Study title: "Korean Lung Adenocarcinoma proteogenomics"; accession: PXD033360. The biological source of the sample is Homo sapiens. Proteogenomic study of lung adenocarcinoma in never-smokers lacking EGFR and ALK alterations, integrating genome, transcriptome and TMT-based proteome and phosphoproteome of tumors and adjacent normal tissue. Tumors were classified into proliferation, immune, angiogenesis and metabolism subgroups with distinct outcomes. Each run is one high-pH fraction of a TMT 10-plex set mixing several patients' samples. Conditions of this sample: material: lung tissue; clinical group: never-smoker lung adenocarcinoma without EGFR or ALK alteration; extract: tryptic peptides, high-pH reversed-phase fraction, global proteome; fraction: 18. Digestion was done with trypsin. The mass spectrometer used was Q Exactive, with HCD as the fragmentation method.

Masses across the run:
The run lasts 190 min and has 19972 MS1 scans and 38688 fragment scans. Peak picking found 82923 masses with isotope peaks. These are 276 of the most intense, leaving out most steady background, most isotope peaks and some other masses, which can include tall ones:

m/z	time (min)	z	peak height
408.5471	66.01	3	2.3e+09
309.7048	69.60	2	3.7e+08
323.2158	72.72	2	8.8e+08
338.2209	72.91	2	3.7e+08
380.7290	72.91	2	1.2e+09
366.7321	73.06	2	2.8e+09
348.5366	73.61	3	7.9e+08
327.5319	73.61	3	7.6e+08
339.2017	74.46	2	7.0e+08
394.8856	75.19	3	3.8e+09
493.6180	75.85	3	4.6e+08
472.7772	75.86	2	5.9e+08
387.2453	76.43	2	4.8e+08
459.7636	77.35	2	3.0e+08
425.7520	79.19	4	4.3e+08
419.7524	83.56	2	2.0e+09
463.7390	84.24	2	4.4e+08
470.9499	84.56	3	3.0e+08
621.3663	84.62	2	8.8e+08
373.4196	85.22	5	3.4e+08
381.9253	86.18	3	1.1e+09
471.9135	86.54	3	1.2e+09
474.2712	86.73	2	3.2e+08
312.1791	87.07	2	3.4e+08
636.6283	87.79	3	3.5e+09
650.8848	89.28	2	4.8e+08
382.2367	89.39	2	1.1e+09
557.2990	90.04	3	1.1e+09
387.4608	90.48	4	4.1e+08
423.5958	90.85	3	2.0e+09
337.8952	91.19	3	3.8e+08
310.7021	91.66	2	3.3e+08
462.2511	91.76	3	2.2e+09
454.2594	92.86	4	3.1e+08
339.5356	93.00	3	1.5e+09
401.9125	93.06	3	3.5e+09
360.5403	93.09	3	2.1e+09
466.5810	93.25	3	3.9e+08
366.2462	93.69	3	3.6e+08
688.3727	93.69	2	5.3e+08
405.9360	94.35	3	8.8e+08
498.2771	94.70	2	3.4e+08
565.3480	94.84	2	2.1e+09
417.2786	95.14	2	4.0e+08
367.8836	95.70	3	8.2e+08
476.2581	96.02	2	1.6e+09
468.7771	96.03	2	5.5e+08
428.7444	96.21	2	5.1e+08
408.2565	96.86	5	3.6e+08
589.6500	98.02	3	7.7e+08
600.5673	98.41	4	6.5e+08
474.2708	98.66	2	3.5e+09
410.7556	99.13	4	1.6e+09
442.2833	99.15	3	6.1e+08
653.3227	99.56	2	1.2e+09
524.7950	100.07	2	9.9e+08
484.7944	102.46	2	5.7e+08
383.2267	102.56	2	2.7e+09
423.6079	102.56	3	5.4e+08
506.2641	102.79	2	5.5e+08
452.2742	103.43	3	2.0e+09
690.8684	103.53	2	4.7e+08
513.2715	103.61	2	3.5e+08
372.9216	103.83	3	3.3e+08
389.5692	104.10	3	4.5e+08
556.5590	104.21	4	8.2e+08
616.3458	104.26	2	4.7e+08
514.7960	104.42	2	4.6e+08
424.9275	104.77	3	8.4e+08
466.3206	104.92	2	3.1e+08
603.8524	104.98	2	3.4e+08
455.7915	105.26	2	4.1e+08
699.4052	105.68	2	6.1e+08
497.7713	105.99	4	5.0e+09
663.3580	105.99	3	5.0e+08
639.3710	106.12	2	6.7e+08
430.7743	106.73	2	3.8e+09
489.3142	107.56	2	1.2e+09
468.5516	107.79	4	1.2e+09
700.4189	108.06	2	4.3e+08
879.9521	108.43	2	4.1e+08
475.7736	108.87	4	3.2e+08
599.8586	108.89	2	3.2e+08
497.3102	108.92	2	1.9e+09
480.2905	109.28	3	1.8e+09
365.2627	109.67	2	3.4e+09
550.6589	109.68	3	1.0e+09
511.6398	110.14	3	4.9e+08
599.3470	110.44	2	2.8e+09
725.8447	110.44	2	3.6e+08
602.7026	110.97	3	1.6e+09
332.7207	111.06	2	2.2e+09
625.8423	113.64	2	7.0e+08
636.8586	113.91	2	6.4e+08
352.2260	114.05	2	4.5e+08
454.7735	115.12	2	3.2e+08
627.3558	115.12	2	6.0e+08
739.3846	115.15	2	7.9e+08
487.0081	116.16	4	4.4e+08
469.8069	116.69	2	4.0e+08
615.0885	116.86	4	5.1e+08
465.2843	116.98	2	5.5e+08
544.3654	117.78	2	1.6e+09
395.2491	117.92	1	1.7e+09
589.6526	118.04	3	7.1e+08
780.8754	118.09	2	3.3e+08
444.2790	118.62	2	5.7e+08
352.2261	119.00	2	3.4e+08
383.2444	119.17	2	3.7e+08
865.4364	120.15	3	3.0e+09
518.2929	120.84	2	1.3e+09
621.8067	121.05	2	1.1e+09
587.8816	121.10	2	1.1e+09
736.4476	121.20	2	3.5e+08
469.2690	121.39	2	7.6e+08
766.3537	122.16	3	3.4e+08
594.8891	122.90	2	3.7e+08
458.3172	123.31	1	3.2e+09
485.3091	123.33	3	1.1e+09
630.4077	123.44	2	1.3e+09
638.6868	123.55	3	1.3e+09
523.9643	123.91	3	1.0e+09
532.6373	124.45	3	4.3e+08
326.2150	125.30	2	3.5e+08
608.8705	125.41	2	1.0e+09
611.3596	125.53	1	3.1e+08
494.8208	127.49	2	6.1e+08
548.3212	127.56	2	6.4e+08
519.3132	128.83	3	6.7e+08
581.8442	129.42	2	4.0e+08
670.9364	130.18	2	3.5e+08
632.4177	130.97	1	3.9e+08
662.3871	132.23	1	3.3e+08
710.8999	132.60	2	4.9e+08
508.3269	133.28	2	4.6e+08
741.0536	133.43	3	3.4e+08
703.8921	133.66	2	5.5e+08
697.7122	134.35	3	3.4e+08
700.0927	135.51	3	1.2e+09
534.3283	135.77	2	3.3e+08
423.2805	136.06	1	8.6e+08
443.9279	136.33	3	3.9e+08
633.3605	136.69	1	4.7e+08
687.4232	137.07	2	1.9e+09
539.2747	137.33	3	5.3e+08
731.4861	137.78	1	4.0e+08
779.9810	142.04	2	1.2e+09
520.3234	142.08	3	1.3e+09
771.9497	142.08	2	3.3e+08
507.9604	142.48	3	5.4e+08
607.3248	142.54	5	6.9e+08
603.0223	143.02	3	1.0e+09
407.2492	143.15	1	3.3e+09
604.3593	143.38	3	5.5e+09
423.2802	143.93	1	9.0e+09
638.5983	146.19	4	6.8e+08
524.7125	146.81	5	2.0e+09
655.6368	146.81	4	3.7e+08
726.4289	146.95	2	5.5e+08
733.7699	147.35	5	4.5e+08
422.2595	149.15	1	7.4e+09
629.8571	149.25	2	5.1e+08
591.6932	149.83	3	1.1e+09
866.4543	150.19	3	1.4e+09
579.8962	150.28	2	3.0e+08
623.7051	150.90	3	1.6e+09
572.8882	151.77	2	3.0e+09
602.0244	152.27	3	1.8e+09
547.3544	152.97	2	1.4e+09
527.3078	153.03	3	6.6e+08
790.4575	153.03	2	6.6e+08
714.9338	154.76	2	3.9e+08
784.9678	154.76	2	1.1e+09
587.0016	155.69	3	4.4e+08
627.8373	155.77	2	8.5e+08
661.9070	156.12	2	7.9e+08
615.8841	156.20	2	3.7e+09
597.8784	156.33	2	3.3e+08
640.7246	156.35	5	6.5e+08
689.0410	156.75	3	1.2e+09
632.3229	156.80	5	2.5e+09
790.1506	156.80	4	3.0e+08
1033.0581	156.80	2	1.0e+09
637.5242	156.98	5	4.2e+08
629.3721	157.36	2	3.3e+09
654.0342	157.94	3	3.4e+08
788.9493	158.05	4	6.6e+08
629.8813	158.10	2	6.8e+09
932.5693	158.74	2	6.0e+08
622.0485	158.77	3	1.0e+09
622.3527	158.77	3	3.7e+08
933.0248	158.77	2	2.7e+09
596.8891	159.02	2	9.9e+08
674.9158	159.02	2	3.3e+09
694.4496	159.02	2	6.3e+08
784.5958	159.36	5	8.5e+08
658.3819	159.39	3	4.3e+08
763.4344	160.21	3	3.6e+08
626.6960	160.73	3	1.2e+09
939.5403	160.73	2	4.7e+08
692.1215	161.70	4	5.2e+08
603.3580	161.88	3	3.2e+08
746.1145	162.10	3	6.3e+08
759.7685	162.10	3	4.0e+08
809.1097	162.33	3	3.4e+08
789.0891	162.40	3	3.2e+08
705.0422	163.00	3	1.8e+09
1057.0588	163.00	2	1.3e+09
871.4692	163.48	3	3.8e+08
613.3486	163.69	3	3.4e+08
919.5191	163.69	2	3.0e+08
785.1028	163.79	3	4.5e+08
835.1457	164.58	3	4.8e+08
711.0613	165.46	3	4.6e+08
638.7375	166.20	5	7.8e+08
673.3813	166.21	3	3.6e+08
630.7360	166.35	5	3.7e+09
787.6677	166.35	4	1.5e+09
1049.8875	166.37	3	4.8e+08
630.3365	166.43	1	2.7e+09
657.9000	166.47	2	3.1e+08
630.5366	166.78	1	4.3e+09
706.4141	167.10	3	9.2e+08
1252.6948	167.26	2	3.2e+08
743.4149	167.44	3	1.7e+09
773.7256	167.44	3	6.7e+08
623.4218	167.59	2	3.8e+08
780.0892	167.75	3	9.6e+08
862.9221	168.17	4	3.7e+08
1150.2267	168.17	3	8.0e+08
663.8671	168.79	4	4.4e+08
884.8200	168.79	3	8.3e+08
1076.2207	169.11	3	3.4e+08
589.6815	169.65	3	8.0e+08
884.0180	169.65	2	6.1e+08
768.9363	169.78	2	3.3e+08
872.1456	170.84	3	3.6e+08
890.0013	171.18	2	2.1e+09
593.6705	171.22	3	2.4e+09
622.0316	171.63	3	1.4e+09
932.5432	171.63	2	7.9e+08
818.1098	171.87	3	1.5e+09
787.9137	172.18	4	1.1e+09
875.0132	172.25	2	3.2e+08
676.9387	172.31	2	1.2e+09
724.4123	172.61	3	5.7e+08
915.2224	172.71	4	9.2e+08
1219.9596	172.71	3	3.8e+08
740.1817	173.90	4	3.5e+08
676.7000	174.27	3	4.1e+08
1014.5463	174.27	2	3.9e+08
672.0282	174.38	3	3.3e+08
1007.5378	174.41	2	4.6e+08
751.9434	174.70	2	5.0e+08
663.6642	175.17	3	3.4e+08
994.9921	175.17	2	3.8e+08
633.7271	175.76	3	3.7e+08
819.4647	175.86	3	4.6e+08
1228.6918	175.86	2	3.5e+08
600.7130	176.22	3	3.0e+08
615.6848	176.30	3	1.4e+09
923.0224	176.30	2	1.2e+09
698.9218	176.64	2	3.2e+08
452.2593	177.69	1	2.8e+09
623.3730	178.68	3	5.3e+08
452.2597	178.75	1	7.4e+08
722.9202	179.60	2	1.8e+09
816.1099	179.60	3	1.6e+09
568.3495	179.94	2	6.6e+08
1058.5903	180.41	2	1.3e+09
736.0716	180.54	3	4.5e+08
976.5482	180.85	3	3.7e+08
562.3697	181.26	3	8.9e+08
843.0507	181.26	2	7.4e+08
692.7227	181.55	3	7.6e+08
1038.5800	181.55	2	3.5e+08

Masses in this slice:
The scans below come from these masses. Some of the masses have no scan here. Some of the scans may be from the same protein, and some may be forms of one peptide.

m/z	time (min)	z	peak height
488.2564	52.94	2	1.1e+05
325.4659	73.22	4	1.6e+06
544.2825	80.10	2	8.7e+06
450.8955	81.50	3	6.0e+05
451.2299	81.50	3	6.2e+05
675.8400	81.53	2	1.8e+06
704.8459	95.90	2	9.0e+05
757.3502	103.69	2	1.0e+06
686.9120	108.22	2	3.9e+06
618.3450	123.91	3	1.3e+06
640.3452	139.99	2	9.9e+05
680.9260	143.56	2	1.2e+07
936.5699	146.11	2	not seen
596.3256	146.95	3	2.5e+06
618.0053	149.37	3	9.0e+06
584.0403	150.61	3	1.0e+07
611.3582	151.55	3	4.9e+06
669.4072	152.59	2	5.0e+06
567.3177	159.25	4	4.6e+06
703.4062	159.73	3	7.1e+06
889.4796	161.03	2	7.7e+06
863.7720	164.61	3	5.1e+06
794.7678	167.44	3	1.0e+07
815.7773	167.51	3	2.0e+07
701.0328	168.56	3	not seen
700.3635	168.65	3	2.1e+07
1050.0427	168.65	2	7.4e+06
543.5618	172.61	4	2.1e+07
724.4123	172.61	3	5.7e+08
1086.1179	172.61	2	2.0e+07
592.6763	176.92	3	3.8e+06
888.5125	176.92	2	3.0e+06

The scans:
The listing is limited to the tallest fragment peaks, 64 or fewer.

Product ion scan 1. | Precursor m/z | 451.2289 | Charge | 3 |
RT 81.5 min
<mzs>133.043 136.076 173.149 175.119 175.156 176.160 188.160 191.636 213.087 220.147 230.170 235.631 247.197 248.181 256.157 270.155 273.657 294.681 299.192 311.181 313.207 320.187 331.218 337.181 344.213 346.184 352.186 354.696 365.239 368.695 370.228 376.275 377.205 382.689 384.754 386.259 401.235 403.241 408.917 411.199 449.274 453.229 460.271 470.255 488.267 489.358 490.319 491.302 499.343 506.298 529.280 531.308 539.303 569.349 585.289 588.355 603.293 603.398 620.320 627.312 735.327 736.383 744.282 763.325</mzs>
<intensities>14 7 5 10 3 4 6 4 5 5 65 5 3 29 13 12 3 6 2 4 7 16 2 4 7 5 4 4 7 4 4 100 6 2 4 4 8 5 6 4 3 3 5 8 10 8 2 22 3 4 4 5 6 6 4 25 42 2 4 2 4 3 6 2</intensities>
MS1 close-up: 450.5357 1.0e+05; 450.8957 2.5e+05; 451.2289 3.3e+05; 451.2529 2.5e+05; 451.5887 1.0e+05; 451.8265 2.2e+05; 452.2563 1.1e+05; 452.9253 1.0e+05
What it could be:
* [+229.1629]-NGSDC[+57.0215]PDK[+229.1629] at M+1 [99%]
Source protein: Lactotransferrin (LTF, P02788)
Identified fragments: 376.275 is y1, 491.302 is y2, 588.355 is y3, 294.681 is y3^2, 344.213 is b1, 401.235 is b2, 488.267 is b3, 603.293 is b4, 763.325 is b5, 470.255 is b3-H2O, 460.271 is a3, 735.327 is a5, 213.087 is internal PD, 133.043 is immonium C(cam), 230.170 is whole tag

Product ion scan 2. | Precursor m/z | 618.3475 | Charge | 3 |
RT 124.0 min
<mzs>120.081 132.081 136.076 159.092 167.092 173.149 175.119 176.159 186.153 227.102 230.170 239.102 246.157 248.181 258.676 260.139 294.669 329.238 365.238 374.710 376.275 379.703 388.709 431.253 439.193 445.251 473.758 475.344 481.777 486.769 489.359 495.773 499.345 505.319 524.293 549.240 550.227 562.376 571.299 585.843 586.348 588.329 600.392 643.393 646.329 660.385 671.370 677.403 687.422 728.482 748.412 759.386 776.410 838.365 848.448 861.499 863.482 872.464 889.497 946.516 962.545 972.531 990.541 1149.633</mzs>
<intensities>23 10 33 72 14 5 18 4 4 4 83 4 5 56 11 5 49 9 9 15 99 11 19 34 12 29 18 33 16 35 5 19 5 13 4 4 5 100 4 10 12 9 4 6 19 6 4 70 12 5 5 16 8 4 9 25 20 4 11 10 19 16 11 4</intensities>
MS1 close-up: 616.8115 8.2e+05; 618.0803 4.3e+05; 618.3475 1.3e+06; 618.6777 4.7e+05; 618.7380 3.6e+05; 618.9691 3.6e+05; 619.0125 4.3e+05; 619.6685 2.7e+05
What it could be:
* [+229.1629]-RSDTSLTWN[+0.9840]SVK[+229.1629] [90%]
Source protein: Lactotransferrin (LTF, P02788)
Identified fragments: 376.275 is y1, 475.344 is y2, 562.376 is y3, 677.403 is y4, 863.482 is y5, 588.329 is b3, 294.669 is b3^2, 776.410 is b5, 388.709 is b5^2, 889.497 is b6, 445.251 is b6^2, 990.541 is b7, 495.773 is b7^2, 646.329 is b9^2, 946.516 is y6-H2O, 473.758 is y6-H2O^2, 571.299 is b3-NH3, 671.370 is b4-H2O, 759.386 is b5-NH3, 379.703 is b5-H2O^2, 872.464 is b6-NH3, 972.531 is b7-H2O, 486.769 is b7-H2O^2, 748.412 is a5, 861.499 is a6, 962.545 is a7, 159.092 is immonium W, 230.170 is whole tag

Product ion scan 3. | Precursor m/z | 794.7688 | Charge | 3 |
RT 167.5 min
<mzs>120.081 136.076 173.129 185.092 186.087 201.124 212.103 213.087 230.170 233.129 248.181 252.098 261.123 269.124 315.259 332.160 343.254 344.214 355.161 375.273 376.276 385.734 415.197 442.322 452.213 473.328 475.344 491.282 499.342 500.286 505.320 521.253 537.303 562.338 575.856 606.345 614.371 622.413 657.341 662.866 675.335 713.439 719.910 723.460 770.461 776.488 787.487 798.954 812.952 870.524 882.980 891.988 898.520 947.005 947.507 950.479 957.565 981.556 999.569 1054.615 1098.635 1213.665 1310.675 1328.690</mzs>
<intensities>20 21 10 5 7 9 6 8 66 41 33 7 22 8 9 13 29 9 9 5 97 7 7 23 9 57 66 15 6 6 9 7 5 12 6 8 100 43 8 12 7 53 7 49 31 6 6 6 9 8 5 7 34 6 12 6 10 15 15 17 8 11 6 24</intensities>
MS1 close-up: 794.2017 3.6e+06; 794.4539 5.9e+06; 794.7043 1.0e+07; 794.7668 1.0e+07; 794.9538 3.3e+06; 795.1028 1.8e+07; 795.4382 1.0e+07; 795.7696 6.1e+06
What it could be:
* [+229.1629]-LVGDVGQTVDDPYATFVK[+229.1629] [99%]
Source protein: Cofilin-1 (CFL1, P23528)
Identified fragments: 376.276 is y1, 475.344 is y2, 622.413 is y3, 723.460 is y4, 957.565 is y6, 1054.615 is y7, 343.254 is b1, 442.322 is b2, 499.342 is b3, 614.371 is b4, 713.439 is b5, 770.461 is b6, 898.520 is b7, 999.569 is b8, 1098.635 is b9, 1213.665 is b10, 1328.690 is b11, 776.488 is y5-H2O, 981.556 is b8-H2O, 1310.675 is b11-H2O, 315.259 is a1, 870.524 is a7, 173.129 is internal TV-CO, 185.092 is internal DP-CO, 186.087 is internal GQ, 201.124 is internal TV, 213.087 is internal DP, 233.129 is internal PY-CO, 261.123 is internal PY, 332.160 is internal PYA, 120.081 is immonium F, 136.076 is immonium Y, 230.170 is whole tag

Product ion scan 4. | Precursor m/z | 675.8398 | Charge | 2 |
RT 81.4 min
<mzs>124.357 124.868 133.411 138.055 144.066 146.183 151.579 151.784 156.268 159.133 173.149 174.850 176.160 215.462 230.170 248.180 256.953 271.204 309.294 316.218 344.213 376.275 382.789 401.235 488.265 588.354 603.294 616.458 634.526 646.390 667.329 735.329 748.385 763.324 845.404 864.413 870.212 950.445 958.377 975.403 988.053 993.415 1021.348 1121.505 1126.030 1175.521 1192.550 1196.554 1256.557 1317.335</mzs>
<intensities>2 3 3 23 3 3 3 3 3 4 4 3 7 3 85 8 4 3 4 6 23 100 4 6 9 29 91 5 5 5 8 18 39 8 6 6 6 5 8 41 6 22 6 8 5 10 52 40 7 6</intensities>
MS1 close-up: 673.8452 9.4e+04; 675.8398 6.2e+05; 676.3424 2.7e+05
What it could be:
* [+229.1629]-NGSDC[+57.0215]PDK[+229.1629] [99%]
Source protein: Lactotransferrin (LTF, P02788)
Identified fragments: 376.275 is y1, 588.354 is y3, 748.385 is y4, 950.445 is y6, 344.213 is b1, 401.235 is b2, 488.265 is b3, 603.294 is b4, 763.324 is b5, 975.403 is b7, 845.404 is y5-H2O, 958.377 is b7-NH3, 316.218 is a1, 735.329 is a5, 667.329 is p-NH3^2, 230.170 is whole tag

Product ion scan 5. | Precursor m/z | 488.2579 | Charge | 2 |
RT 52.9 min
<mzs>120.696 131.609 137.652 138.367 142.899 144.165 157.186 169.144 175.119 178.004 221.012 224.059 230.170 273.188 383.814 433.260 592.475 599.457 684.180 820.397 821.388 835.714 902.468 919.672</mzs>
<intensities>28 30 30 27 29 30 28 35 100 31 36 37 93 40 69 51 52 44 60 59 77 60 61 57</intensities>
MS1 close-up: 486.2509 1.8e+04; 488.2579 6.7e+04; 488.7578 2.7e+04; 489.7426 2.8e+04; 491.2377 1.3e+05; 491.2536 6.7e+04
What it could be: not identified

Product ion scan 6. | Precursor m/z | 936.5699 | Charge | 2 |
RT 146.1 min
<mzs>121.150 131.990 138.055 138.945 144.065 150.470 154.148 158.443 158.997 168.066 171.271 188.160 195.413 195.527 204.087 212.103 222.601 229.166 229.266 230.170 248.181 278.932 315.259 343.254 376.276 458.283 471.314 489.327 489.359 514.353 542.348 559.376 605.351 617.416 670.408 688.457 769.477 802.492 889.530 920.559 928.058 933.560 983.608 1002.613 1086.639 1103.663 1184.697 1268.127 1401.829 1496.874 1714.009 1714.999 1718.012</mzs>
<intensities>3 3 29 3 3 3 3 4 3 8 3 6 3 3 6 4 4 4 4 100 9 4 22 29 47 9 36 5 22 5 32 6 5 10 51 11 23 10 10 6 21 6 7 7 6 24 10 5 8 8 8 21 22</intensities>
What it could be:
* [+229.1629]-LQAQVTLSNAQLK[+229.1629] [99%]
Source protein: TNFAIP3-interacting protein 1 (TNIP1, Q15025)
Identified fragments: 376.276 is y1, 489.359 is y2, 617.416 is y3, 688.457 is y4, 802.492 is y5, 889.530 is y6, 1002.613 is y7, 1103.663 is y8, 1401.829 is y11, 343.254 is b1, 471.314 is b2, 542.348 is b3, 670.408 is b4, 769.477 is b5, 983.608 is b7, 1496.874 is b12, 1086.639 is y8-NH3, 315.259 is a1, 514.353 is a3, 928.058 is p-NH3^2, 230.170 is whole tag

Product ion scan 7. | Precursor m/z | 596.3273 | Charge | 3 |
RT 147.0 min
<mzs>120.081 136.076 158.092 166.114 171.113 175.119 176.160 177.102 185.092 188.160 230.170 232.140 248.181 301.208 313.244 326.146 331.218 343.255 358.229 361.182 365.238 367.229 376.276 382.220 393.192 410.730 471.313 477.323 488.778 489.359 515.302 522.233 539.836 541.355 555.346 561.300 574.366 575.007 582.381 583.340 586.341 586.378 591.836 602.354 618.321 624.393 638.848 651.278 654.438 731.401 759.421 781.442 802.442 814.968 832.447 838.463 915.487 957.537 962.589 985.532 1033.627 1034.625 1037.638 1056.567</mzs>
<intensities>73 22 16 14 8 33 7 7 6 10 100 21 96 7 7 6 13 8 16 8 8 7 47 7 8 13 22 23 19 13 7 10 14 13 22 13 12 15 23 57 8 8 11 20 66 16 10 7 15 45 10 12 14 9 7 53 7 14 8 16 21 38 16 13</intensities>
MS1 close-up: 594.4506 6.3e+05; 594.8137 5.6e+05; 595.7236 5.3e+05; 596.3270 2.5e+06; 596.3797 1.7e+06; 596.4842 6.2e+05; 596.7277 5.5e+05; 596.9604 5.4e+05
What it could be:
* [+229.1629]-QLMETTTEFTK[+229.1629] [99%]
Source protein: Coiled-coil domain-containing protein 90B, mitochondrial (CCDC90B, Q9GZT6)
Identified fragments: 376.276 is y1, 477.323 is y2, 624.393 is y3, 358.229 is b1, 471.313 is b2, 602.354 is b3, 731.401 is b4, 832.447 is b5, 915.487 is b6-H2O, 120.081 is immonium F, 230.170 is whole tag

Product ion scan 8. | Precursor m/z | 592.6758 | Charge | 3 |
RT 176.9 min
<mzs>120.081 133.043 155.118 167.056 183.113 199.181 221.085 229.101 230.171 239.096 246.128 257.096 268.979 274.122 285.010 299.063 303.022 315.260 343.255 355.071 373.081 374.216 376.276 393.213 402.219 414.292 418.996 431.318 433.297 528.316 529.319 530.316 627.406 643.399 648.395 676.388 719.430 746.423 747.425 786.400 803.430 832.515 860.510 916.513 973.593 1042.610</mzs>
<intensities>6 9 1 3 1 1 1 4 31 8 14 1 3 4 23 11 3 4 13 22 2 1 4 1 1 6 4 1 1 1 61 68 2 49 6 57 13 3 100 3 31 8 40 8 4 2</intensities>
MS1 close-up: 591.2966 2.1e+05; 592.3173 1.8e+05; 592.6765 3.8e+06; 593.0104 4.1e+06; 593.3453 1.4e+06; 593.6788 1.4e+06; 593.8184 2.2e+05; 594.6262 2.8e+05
What it could be:
* [+229.1629]-LADFALLC[+57.0215]LD[-18.0106]GK[+229.1629] [90%]
Source protein: Lactotransferrin (LTF, P02788)
Identified fragments: 376.276 is y1, 433.297 is y2, 530.316 is y3, 643.399 is y4, 803.430 is y5, 402.219 is y5^2, 916.513 is y6, 343.255 is b1, 414.292 is b2, 529.319 is b3, 676.388 is b4, 747.425 is b5, 860.510 is b6, 973.593 is b7, 786.400 is y5-NH3, 393.213 is y5-H2O^2, 315.260 is a1, 648.395 is a4, 719.430 is a5, 832.515 is a6, 246.128 is internal LC[+57.0215]-CO, 274.122 is internal LC[+57.0215], 120.081 is immonium F, 133.043 is immonium C(cam), 230.171 is whole tag

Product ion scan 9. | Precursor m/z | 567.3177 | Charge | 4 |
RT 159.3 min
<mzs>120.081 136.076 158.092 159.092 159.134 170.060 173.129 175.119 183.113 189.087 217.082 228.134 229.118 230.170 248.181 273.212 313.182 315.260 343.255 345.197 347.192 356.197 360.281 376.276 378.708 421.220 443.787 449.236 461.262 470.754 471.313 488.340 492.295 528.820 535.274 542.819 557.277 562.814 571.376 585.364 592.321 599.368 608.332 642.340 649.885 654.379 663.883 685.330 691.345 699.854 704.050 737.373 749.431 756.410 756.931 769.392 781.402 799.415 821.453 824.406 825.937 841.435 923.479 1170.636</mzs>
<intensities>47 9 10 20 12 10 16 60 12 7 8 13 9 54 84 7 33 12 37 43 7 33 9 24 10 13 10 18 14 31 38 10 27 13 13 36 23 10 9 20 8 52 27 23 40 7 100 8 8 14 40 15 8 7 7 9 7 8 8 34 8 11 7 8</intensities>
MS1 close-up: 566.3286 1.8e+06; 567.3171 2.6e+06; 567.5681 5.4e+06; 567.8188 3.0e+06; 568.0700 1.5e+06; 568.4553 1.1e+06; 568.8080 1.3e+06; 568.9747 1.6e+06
What it could be:
* [+229.1629]-LQQIRDTLEVSEFFRR [99%]
Source protein: Inositol-trisphosphate 3-kinase A (ITPKA, P23677)
Identified fragments: 175.119 is y1, 313.182 is y4^2, 841.435 is y6, 421.220 is y6^2, 470.754 is y7^2, 535.274 is y8^2, 642.340 is y10^2, 699.854 is y11^2, 343.255 is b1, 471.313 is b2, 599.368 is b3, 492.295 is b6^2, 542.819 is b7^2, 663.883 is b9^2, 756.931 is b11^2, 821.453 is b12^2, 158.092 is y1-NH3, 461.262 is y3-NH3, 608.332 is y4-NH3, 737.373 is y5-NH3, 824.406 is y6-NH3, 923.479 is y7-NH3, 691.345 is y11-NH3^2, 769.392 is y12-NH3^2, 825.937 is y13-NH3^2, 315.260 is a1, 571.376 is a3, 562.814 is p-H2O^4, 189.087 is internal DT-CO, 217.082 is internal DT, 229.118 is internal EV, 120.081 is immonium F, 230.170 is whole tag

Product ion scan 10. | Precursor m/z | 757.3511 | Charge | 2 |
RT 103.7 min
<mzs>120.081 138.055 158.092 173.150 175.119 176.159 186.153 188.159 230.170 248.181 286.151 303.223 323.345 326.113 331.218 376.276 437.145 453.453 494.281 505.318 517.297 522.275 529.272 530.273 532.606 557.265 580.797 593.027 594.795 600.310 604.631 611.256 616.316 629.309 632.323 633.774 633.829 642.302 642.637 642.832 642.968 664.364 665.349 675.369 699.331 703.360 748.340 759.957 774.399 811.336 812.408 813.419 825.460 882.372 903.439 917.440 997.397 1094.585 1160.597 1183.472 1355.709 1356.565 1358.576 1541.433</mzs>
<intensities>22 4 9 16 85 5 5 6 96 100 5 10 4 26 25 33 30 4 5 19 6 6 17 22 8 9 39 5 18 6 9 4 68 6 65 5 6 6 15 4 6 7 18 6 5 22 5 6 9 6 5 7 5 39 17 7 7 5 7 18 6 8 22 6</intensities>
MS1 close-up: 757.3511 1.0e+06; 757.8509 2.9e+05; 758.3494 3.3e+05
What it could be:
* [+229.1629]-TWDAAEREC[+47.9847]R [90%]
Source protein: Versican core protein (VCAN, P13611)
Identified fragments: 175.119 is y1, 326.113 is y2, 611.256 is y4, 811.336 is y6, 882.372 is y7, 997.397 is y8, 1183.472 is y9, 331.218 is b1, 517.297 is b2, 632.323 is b3, 703.360 is b4, 774.399 is b5, 903.439 is b6, 530.273 is b7^2, 594.795 is b8^2, 158.092 is y1-NH3, 437.145 is y3-H2O, 303.223 is a1, 675.369 is a4, 748.340 is p-H2O^2, 230.170 is whole tag

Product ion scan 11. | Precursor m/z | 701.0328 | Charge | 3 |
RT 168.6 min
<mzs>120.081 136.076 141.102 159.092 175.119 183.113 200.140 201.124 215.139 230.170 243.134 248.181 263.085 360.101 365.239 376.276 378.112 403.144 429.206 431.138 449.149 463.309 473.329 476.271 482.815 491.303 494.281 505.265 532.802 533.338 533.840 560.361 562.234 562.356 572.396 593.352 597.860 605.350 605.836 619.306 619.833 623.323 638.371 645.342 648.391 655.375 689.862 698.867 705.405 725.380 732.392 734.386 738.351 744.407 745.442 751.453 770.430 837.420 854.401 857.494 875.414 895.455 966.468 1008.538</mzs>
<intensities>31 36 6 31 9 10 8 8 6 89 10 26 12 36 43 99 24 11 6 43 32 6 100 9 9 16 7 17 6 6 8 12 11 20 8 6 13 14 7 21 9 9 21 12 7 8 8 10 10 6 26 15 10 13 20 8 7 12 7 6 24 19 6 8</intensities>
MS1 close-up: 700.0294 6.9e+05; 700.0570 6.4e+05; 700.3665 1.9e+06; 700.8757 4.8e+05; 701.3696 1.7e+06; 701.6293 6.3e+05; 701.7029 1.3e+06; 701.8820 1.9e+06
What it could be:
* [+229.1629]-C[+57.0215]AGTIYLWNWNDK[+229.1629] at M+2 [98%]
Source protein: Phosphatidate phosphatase LPIN2 (LPIN2, Q92539)
Identified fragments: 376.276 is y1, 491.303 is y2, 605.350 is y3, 619.306 is b4, 732.392 is b5, 895.455 is b6, 1008.538 is b7, 136.076 is immonium Y, 159.092 is immonium W, 230.170 is whole tag

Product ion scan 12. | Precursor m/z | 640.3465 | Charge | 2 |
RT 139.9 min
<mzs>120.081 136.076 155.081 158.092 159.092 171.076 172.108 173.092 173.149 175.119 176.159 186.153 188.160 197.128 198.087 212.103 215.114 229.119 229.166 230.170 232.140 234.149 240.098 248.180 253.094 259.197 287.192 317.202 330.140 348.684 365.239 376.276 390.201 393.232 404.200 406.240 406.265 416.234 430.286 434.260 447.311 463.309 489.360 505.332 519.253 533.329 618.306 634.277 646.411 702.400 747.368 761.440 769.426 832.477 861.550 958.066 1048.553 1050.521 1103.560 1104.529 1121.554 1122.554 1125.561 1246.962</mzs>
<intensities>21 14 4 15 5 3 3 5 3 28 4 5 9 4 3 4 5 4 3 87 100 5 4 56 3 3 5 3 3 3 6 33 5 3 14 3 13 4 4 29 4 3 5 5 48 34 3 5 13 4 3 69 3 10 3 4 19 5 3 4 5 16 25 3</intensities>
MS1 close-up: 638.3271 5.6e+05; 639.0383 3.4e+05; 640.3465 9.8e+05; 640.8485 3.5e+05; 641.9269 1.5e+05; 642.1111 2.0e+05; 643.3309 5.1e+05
What it could be:
* [+229.1629]-GFVLDATDGR [99%]
Source protein: Carboxypeptidase D (CPD, O75976)
Identified fragments: 175.119 is y1, 232.140 is y2, 519.253 is y5, 634.277 is y6, 747.368 is y7, 287.192 is b1, 434.260 is b2, 533.329 is b3, 646.411 is b4, 761.440 is b5, 832.477 is b6, 1048.553 is b8, 158.092 is y1-NH3, 215.114 is y2-NH3, 330.140 is y3-NH3, 259.197 is a1, 406.265 is a2, 505.332 is a3, 155.081 is internal AT-H2O, 173.092 is internal AT, 229.119 is internal LD, 120.081 is immonium F, 230.170 is whole tag

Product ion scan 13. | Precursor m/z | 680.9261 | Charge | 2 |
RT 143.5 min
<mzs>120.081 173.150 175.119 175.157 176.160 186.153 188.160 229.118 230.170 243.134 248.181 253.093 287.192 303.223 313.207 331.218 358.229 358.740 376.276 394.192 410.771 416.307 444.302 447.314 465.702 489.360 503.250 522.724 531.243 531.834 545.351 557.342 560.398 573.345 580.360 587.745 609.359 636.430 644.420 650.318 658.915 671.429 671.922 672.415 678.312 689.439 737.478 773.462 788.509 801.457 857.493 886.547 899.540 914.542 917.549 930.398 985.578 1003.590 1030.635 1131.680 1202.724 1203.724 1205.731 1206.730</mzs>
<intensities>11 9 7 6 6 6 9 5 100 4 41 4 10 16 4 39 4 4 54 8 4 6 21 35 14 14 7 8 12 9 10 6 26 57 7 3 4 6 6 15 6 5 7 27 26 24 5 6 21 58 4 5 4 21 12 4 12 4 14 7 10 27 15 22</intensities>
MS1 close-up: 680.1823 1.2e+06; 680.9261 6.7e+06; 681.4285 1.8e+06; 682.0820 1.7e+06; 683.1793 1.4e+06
What it could be:
* [+229.1629]-TLEVEIAK[+229.1629] [99%]
Source protein: Plasmalemma vesicle-associated protein (PLVAP, Q9BX97)
Identified fragments: 376.276 is y1, 447.314 is y2, 560.398 is y3, 689.439 is y4, 788.509 is y5, 917.549 is y6, 1030.635 is y7, 331.218 is b1, 444.302 is b2, 573.345 is b3, 672.415 is b4, 801.457 is b5, 914.542 is b6, 985.578 is b7, 671.429 is y4-H2O, 899.540 is y6-H2O, 303.223 is a1, 416.307 is a2, 545.351 is a3, 644.420 is a4, 773.462 is a5, 886.547 is a6, 671.922 is p-H2O^2, 229.118 is internal EV, 243.134 is internal LE, 230.170 is whole tag

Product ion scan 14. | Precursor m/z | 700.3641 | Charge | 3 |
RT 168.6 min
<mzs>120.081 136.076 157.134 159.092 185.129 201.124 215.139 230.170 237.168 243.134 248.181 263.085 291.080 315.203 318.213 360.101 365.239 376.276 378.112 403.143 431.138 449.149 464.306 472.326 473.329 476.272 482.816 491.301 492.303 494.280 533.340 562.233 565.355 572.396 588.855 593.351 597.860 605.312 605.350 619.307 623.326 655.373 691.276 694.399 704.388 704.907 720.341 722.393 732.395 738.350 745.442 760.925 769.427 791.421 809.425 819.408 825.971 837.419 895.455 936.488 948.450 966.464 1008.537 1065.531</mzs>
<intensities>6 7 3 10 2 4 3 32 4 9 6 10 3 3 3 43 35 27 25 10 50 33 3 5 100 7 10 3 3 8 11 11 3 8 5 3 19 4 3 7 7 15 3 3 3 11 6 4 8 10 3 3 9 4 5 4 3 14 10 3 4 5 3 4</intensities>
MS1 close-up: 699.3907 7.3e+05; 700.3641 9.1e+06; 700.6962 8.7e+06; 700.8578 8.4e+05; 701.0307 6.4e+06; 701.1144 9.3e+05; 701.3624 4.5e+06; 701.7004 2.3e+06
What it could be:
* [+229.1629]-C[+57.0215]AGTIYLWNWNDK[+229.1629] [90%]
Source protein: Phosphatidate phosphatase LPIN2 (LPIN2, Q92539)
Identified fragments: 376.276 is y1, 491.301 is y2, 605.350 is y3, 791.421 is y4, 619.307 is b4, 732.395 is b5, 895.455 is b6, 1008.537 is b7, 136.076 is immonium Y, 159.092 is immonium W, 230.170 is whole tag

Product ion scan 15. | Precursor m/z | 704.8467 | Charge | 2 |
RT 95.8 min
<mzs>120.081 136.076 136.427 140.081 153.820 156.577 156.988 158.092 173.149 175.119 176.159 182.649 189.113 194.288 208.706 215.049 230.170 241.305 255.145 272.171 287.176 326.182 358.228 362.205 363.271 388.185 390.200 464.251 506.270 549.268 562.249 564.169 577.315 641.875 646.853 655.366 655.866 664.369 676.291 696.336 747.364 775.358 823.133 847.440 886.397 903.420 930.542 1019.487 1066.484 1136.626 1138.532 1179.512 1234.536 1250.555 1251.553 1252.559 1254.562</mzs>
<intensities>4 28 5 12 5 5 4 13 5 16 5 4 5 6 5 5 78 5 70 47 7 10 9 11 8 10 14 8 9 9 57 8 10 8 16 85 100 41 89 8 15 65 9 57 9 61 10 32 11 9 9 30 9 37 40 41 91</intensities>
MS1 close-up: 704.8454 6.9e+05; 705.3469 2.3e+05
What it could be:
* [+229.1629]-C[+57.0215]GDNVQYAPR [99%]
Source protein: Ephrin type-B receptor 2 (EPHB2, P29323)
Identified fragments: 175.119 is y1, 272.171 is y2, 506.270 is y4, 847.440 is y7, 1019.487 is y9, 390.200 is b1, 562.249 is b3, 676.291 is b4, 775.358 is b5, 903.420 is b6, 1066.484 is b7, 158.092 is y1-NH3, 255.145 is y2-NH3, 326.182 is y3-NH3, 886.397 is b6-NH3, 362.205 is a1, 747.364 is a5, 696.336 is p-NH3^2, 136.076 is immonium Y, 230.170 is whole tag

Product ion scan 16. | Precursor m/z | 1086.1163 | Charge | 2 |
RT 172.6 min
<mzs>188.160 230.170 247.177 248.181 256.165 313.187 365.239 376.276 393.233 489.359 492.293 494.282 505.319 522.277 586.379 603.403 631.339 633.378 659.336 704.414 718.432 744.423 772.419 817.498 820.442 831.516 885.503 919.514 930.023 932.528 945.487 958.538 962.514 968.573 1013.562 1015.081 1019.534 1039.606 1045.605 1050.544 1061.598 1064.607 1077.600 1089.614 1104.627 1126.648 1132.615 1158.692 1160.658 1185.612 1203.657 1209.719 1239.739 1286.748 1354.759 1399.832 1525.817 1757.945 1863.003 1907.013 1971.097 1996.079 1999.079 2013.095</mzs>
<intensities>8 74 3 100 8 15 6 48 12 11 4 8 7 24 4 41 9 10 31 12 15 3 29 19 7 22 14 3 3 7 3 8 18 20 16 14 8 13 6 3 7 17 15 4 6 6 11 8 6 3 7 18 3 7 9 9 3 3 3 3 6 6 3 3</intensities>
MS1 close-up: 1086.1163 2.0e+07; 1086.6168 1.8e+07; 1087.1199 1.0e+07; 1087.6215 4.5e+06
What it could be:
* [+229.1629]-YEHLLQLLDLAQEK[+229.1629] [90%]
Source protein: Periplakin (PPL, O60437)
Identified fragments: 376.276 is y1, 505.319 is y2, 633.378 is y3, 704.414 is y4, 817.498 is y5, 932.528 is y6, 1045.605 is y7, 1158.692 is y8, 1286.748 is y9, 1399.832 is y10, 393.233 is b1, 522.277 is b2, 659.336 is b3, 772.419 is b4, 885.503 is b5, 1013.562 is b6, 1126.648 is b7, 1239.739 is b8, 1354.759 is b9, 365.239 is a1, 494.282 is a2, 631.339 is a3, 744.423 is a4, 313.187 is internal LAQ, 492.293 is internal HLLQ, 230.170 is whole tag

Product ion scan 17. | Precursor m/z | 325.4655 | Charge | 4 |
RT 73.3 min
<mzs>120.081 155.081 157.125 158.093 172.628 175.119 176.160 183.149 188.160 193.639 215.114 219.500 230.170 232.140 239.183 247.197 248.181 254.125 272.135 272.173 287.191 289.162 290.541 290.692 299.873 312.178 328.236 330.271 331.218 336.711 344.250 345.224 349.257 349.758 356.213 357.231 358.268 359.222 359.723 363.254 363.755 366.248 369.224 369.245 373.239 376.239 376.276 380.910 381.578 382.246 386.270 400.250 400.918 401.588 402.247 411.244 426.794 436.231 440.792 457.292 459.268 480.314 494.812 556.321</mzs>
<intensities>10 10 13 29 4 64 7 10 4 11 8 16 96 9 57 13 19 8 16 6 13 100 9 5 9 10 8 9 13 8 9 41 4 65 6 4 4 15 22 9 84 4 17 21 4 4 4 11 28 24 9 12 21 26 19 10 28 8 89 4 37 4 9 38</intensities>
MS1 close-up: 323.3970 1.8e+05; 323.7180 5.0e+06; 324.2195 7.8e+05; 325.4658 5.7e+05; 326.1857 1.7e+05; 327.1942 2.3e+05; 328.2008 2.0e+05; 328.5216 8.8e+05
What it could be:
* [+229.1629]-RK[+229.1629]PGIGGR [99%]
Source protein: CD99 antigen-like protein 2 (CD99L2, Q8TCZ2)
Identified fragments: 175.119 is y1, 232.140 is y2, 289.162 is y3, 402.247 is y4, 459.268 is y5, 556.321 is y6, 457.292 is y7^2, 386.270 is b1, 193.639 is b1^2, 299.873 is b4^3, 158.093 is y1-NH3, 215.114 is y2-NH3, 272.135 is y3-NH3, 363.755 is b2-NH3^2, 440.792 is b4-NH3^2, 155.081 is internal PG, 230.170 is whole tag

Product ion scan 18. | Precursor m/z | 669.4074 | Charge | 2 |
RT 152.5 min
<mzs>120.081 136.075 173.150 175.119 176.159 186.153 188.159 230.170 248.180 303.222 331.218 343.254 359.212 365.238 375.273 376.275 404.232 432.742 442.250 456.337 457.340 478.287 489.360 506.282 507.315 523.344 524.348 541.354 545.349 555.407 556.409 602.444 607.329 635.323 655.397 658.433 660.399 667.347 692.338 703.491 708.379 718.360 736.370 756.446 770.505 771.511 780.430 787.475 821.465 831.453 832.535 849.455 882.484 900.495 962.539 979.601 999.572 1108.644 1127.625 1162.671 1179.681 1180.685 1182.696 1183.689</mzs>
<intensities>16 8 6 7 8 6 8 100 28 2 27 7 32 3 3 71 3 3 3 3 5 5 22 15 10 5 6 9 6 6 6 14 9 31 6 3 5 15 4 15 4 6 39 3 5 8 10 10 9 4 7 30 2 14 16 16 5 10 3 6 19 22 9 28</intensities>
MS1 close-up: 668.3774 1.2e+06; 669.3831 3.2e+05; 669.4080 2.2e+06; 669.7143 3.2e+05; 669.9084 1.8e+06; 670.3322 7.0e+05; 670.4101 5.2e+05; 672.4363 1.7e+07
What it could be:
* [+229.1629]-EFETLIK[+229.1629] [99%]
Source protein: Carboxypeptidase D (CPD, O75976)
Identified fragments: 376.275 is y1, 489.360 is y2, 602.444 is y3, 703.491 is y4, 832.535 is y5, 979.601 is y6, 359.212 is b1, 506.282 is b2, 635.323 is b3, 736.370 is b4, 849.455 is b5, 962.539 is b6, 718.360 is b4-H2O, 331.218 is a1, 478.287 is a2, 607.329 is a3, 708.379 is a4, 821.465 is a5, 660.399 is p-H2O^2, 120.081 is immonium F, 230.170 is whole tag

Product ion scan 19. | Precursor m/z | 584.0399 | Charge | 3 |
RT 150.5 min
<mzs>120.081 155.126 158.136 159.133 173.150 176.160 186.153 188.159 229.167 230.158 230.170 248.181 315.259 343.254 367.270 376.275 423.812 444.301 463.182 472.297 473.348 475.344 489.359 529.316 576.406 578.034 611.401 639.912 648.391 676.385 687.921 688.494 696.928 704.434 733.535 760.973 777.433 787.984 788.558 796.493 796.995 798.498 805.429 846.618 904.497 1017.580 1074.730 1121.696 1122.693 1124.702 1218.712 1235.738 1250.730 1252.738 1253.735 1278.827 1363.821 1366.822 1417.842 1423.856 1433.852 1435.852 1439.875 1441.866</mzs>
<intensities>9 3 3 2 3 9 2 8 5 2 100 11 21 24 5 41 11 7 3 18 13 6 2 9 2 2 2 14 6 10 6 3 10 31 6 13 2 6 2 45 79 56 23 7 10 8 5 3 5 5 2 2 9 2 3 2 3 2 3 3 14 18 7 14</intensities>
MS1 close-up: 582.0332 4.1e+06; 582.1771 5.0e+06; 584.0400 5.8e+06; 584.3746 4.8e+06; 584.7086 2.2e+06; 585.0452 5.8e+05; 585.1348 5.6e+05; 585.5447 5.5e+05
What it could be:
* [+229.1629]-IEGFEVLK[+229.1629]K[+229.1629] [99%]
Source protein: Protein phosphatase 1 regulatory subunit 7 (PPP1R7, Q15435)
Identified fragments: 376.275 is y1, 733.535 is y2, 367.270 is y2^2, 846.618 is y3, 423.812 is y3^2, 473.348 is y4^2, 1074.730 is y5, 611.401 is y6^2, 1278.827 is y7, 639.912 is y7^2, 704.434 is y8^2, 343.254 is b1, 472.297 is b2, 529.316 is b3, 676.385 is b4, 805.429 is b5, 904.497 is b6, 1017.580 is b7, 687.921 is b8^2, 315.259 is a1, 444.301 is a2, 648.391 is a4, 777.433 is a5, 578.034 is p-H2O^3, 463.182 is internal EGFE, 120.081 is immonium F, 230.170 is whole tag

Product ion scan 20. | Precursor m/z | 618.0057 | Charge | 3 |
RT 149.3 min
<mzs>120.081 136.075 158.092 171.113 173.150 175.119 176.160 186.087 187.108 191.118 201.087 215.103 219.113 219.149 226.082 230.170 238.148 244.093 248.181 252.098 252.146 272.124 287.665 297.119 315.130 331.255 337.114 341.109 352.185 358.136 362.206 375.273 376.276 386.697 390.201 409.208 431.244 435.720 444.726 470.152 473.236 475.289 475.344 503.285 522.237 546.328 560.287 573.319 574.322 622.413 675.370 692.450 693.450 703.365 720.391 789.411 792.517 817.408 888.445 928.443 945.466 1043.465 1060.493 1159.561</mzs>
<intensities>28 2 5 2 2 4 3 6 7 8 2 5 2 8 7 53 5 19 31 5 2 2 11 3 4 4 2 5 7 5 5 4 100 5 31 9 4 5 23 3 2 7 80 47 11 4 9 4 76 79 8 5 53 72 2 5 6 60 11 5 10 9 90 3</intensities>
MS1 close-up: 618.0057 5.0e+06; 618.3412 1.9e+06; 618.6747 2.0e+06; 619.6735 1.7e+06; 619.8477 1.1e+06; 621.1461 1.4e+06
What it could be:
* [+229.1629]-C[+57.0215]LAENAGDVAFVK[+229.1629] [99%]
Source protein: Lactotransferrin (LTF, P02788)
Identified fragments: 376.276 is y1, 475.344 is y2, 622.413 is y3, 693.450 is y4, 792.517 is y5, 675.370 is y11^2, 390.201 is b1, 503.285 is b2, 574.322 is b3, 703.365 is b4, 817.408 is b5, 888.445 is b6, 945.466 is b7, 1060.493 is b8, 1159.561 is b9, 928.443 is b7-NH3, 1043.465 is b8-NH3, 362.206 is a1, 475.289 is a2, 546.328 is a3, 789.411 is a5, 158.092 is internal NA-CO, 171.113 is internal VA, 186.087 is internal NA, 187.108 is internal DV-CO, 191.118 is internal AF-CO, 201.087 is internal AE, 215.103 is internal DV, 219.113 is internal AF, 226.082 is internal EN-H2O, 244.093 is internal EN, 272.124 is internal GDV, 297.119 is internal AEN-H2O, 315.130 is internal AEN, 358.136 is internal NAGD, 120.081 is immonium F, 230.170 is whole tag

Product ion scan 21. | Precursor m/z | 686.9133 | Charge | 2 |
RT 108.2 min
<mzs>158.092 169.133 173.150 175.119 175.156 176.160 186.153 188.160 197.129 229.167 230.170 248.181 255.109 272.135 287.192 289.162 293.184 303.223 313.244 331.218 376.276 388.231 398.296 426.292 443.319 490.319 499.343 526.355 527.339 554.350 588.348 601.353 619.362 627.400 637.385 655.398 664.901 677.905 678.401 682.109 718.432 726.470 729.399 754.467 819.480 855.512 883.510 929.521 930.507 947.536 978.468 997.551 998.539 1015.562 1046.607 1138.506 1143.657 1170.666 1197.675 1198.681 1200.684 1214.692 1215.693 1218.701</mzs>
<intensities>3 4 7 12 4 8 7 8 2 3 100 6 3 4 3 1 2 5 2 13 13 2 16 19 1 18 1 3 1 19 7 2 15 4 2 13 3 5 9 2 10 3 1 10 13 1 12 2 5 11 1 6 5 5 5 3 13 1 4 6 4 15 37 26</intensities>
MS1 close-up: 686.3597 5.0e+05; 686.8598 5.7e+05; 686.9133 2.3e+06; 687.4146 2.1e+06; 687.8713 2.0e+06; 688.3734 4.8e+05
What it could be:
* [+229.1629]-PVQTVENK[+229.1629] [99%]
Source protein: Carboxypeptidase D (CPD, O75976)
Identified fragments: 376.276 is y1, 490.319 is y2, 619.362 is y3, 718.432 is y4, 819.480 is y5, 947.536 is y6, 1046.607 is y7, 426.292 is b2, 554.350 is b3, 655.398 is b4, 754.467 is b5, 883.510 is b6, 997.551 is b7, 601.353 is y3-H2O, 929.521 is y6-H2O, 930.507 is y6-NH3, 637.385 is b4-H2O, 398.296 is a2, 526.355 is a3, 627.400 is a4, 726.470 is a5, 855.512 is a6, 677.905 is p-H2O^2, 678.401 is p-NH3^2, 230.170 is whole tag

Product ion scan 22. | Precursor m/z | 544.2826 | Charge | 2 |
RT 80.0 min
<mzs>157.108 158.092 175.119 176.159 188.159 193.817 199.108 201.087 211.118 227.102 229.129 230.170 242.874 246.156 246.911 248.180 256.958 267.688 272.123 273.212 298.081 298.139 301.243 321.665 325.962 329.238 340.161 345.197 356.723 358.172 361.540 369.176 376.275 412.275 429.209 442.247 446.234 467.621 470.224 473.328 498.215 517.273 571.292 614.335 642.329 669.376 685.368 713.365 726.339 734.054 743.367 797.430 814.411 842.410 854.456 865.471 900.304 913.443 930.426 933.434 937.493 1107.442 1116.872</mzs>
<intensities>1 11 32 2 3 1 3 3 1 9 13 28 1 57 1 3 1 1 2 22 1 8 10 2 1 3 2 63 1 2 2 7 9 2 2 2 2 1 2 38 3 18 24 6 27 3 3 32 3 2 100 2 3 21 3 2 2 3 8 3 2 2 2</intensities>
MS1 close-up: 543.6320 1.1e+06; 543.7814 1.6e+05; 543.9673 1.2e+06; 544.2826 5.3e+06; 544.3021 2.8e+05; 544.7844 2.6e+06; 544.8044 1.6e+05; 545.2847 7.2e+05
What it could be:
* [+229.1629]-DPEAAEAR [99%]
Source protein: Versican core protein (VCAN, P13611)
Identified fragments: 175.119 is y1, 246.156 is y2, 446.234 is y4, 517.273 is y5, 743.367 is y7, 345.197 is b1, 442.247 is b2, 571.292 is b3, 642.329 is b4, 713.365 is b5, 842.410 is b6, 913.443 is b7, 157.108 is y1-H2O, 158.092 is y1-NH3, 229.129 is y2-NH3, 358.172 is y3-NH3, 429.209 is y4-NH3, 726.339 is y7-NH3, 614.335 is a4, 685.368 is a5, 814.411 is a6, 199.108 is internal PE-CO, 201.087 is internal EA, 227.102 is internal PE, 272.123 is internal EAA, 298.139 is internal PEA, 369.176 is internal PEAA, 498.215 is internal PEAAE, 230.170 is whole tag

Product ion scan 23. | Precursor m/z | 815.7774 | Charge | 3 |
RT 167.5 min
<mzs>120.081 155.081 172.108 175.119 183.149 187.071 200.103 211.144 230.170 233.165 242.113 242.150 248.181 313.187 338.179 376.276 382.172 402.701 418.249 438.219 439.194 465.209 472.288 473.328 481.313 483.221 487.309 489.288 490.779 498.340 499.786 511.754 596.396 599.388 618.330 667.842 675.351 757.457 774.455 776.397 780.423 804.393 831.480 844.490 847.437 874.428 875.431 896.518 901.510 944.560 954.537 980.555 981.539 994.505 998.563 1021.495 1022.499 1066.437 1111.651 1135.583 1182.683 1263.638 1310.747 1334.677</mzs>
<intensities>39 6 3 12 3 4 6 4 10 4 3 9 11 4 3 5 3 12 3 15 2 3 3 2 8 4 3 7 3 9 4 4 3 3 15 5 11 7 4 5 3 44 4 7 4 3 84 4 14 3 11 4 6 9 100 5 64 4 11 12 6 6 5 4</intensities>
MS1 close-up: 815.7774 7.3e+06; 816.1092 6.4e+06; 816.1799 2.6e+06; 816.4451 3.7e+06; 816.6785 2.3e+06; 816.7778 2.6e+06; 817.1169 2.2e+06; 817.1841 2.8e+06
What it could be:
* [+229.1629]-STAEGEAFIQALPGSGTTPLLR [99%]
Source protein: Periplakin (PPL, O60437)
Identified fragments: 175.119 is y1, 498.340 is y4, 599.388 is y5, 757.457 is y7, 844.490 is y8, 901.510 is y9, 998.563 is y10, 499.786 is y10^2, 1111.651 is y11, 1182.683 is y12, 1310.747 is y13, 418.249 is b2, 489.288 is b3, 618.330 is b4, 675.351 is b5, 804.393 is b6, 875.431 is b7, 1022.499 is b8, 1135.583 is b9, 1263.638 is b10, 1334.677 is b11, 481.313 is y4-NH3, 980.555 is y10-H2O, 981.539 is y10-NH3, 490.779 is y10-H2O^2, 776.397 is a6, 847.437 is a7, 994.505 is a8, 155.081 is internal PG, 172.108 is internal QA-CO, 183.149 is internal LP-CO, 187.071 is internal EG, 200.103 is internal QA, 211.144 is internal LP, 242.113 is internal PGS, 242.150 is internal IQ, 313.187 is internal IQA, 120.081 is immonium F, 230.170 is whole tag

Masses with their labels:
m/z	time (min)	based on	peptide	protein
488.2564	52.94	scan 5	no label	-
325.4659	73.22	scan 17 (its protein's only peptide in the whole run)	[+229.1629]-RK[+229.1629]PGIGGR	CD99L2 (rests on one peptide)
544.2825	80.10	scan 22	[+229.1629]-DPEAAEAR	VCAN
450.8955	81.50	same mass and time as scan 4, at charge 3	[+229.1629]-NGSDC[+57.0215]PDK[+229.1629]	LTF
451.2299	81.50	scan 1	[+229.1629]-NGSDC[+57.0215]PDK[+229.1629] at M+1	LTF
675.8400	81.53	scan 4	[+229.1629]-NGSDC[+57.0215]PDK[+229.1629]	LTF
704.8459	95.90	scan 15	[+229.1629]-C[+57.0215]GDNVQYAPR	EPHB2
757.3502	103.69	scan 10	[+229.1629]-TWDAAEREC[+47.9847]R	VCAN
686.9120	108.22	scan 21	[+229.1629]-PVQTVENK[+229.1629]	CPD
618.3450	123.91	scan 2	[+229.1629]-RSDTSLTWN[+0.9840]SVK[+229.1629]	LTF
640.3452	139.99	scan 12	[+229.1629]-GFVLDATDGR	CPD
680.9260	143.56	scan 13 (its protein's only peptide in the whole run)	[+229.1629]-TLEVEIAK[+229.1629]	PLVAP (rests on one peptide)
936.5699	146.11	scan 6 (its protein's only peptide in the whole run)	[+229.1629]-LQAQVTLSNAQLK[+229.1629]	TNIP1 (rests on one peptide)
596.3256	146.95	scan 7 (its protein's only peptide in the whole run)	[+229.1629]-QLMETTTEFTK[+229.1629]	CCDC90B (rests on one peptide)
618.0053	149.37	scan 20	[+229.1629]-C[+57.0215]LAENAGDVAFVK[+229.1629]	LTF
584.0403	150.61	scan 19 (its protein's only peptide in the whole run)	[+229.1629]-IEGFEVLK[+229.1629]K[+229.1629]	PPP1R7 (rests on one peptide)
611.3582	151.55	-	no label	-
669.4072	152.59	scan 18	[+229.1629]-EFETLIK[+229.1629]	CPD
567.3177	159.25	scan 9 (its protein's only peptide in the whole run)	[+229.1629]-LQQIRDTLEVSEFFRR	ITPKA (rests on one peptide)
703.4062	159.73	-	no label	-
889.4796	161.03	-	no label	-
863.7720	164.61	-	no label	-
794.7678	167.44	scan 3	[+229.1629]-LVGDVGQTVDDPYATFVK[+229.1629]	CFL1
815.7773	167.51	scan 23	[+229.1629]-STAEGEAFIQALPGSGTTPLLR	PPL
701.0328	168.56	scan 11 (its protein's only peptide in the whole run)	[+229.1629]-C[+57.0215]AGTIYLWNWNDK[+229.1629] at M+2	LPIN2 (rests on one peptide)
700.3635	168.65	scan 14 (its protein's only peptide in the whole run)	[+229.1629]-C[+57.0215]AGTIYLWNWNDK[+229.1629]	LPIN2 (rests on one peptide)
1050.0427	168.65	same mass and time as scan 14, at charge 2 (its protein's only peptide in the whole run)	[+229.1629]-C[+57.0215]AGTIYLWNWNDK[+229.1629]	LPIN2 (rests on one peptide)
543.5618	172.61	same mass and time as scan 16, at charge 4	[+229.1629]-YEHLLQLLDLAQEK[+229.1629]	PPL
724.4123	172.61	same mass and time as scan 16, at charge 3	[+229.1629]-YEHLLQLLDLAQEK[+229.1629]	PPL
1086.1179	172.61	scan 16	[+229.1629]-YEHLLQLLDLAQEK[+229.1629]	PPL
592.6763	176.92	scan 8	[+229.1629]-LADFALLC[+57.0215]LD[-18.0106]GK[+229.1629]	LTF
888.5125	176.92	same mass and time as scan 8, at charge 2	[+229.1629]-LADFALLC[+57.0215]LD[-18.0106]GK[+229.1629]	LTF

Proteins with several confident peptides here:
- Scans 1, 2, 4, 8 and 20: 4 peptides of Lactotransferrin (LTF, P02788). These scans cover residues 462-473, 553-565, 587-598 and 642-649 of its 710 residues.
- Scans 10 and 22: 2 peptides of Versican core protein (VCAN, P13611). These scans cover residues 1423-1430 and 3189-3198 of its 3396 residues.
- Scans 12, 18 and 21: 3 peptides of Carboxypeptidase D (CPD, O75976). These scans cover residues 798-807, 901-907 and 1109-1116 of its 1380 residues.
- Scans 16 and 23: 2 peptides of Periplakin (PPL, O60437). These scans cover residues 566-587 and 597-610 of its 1756 residues.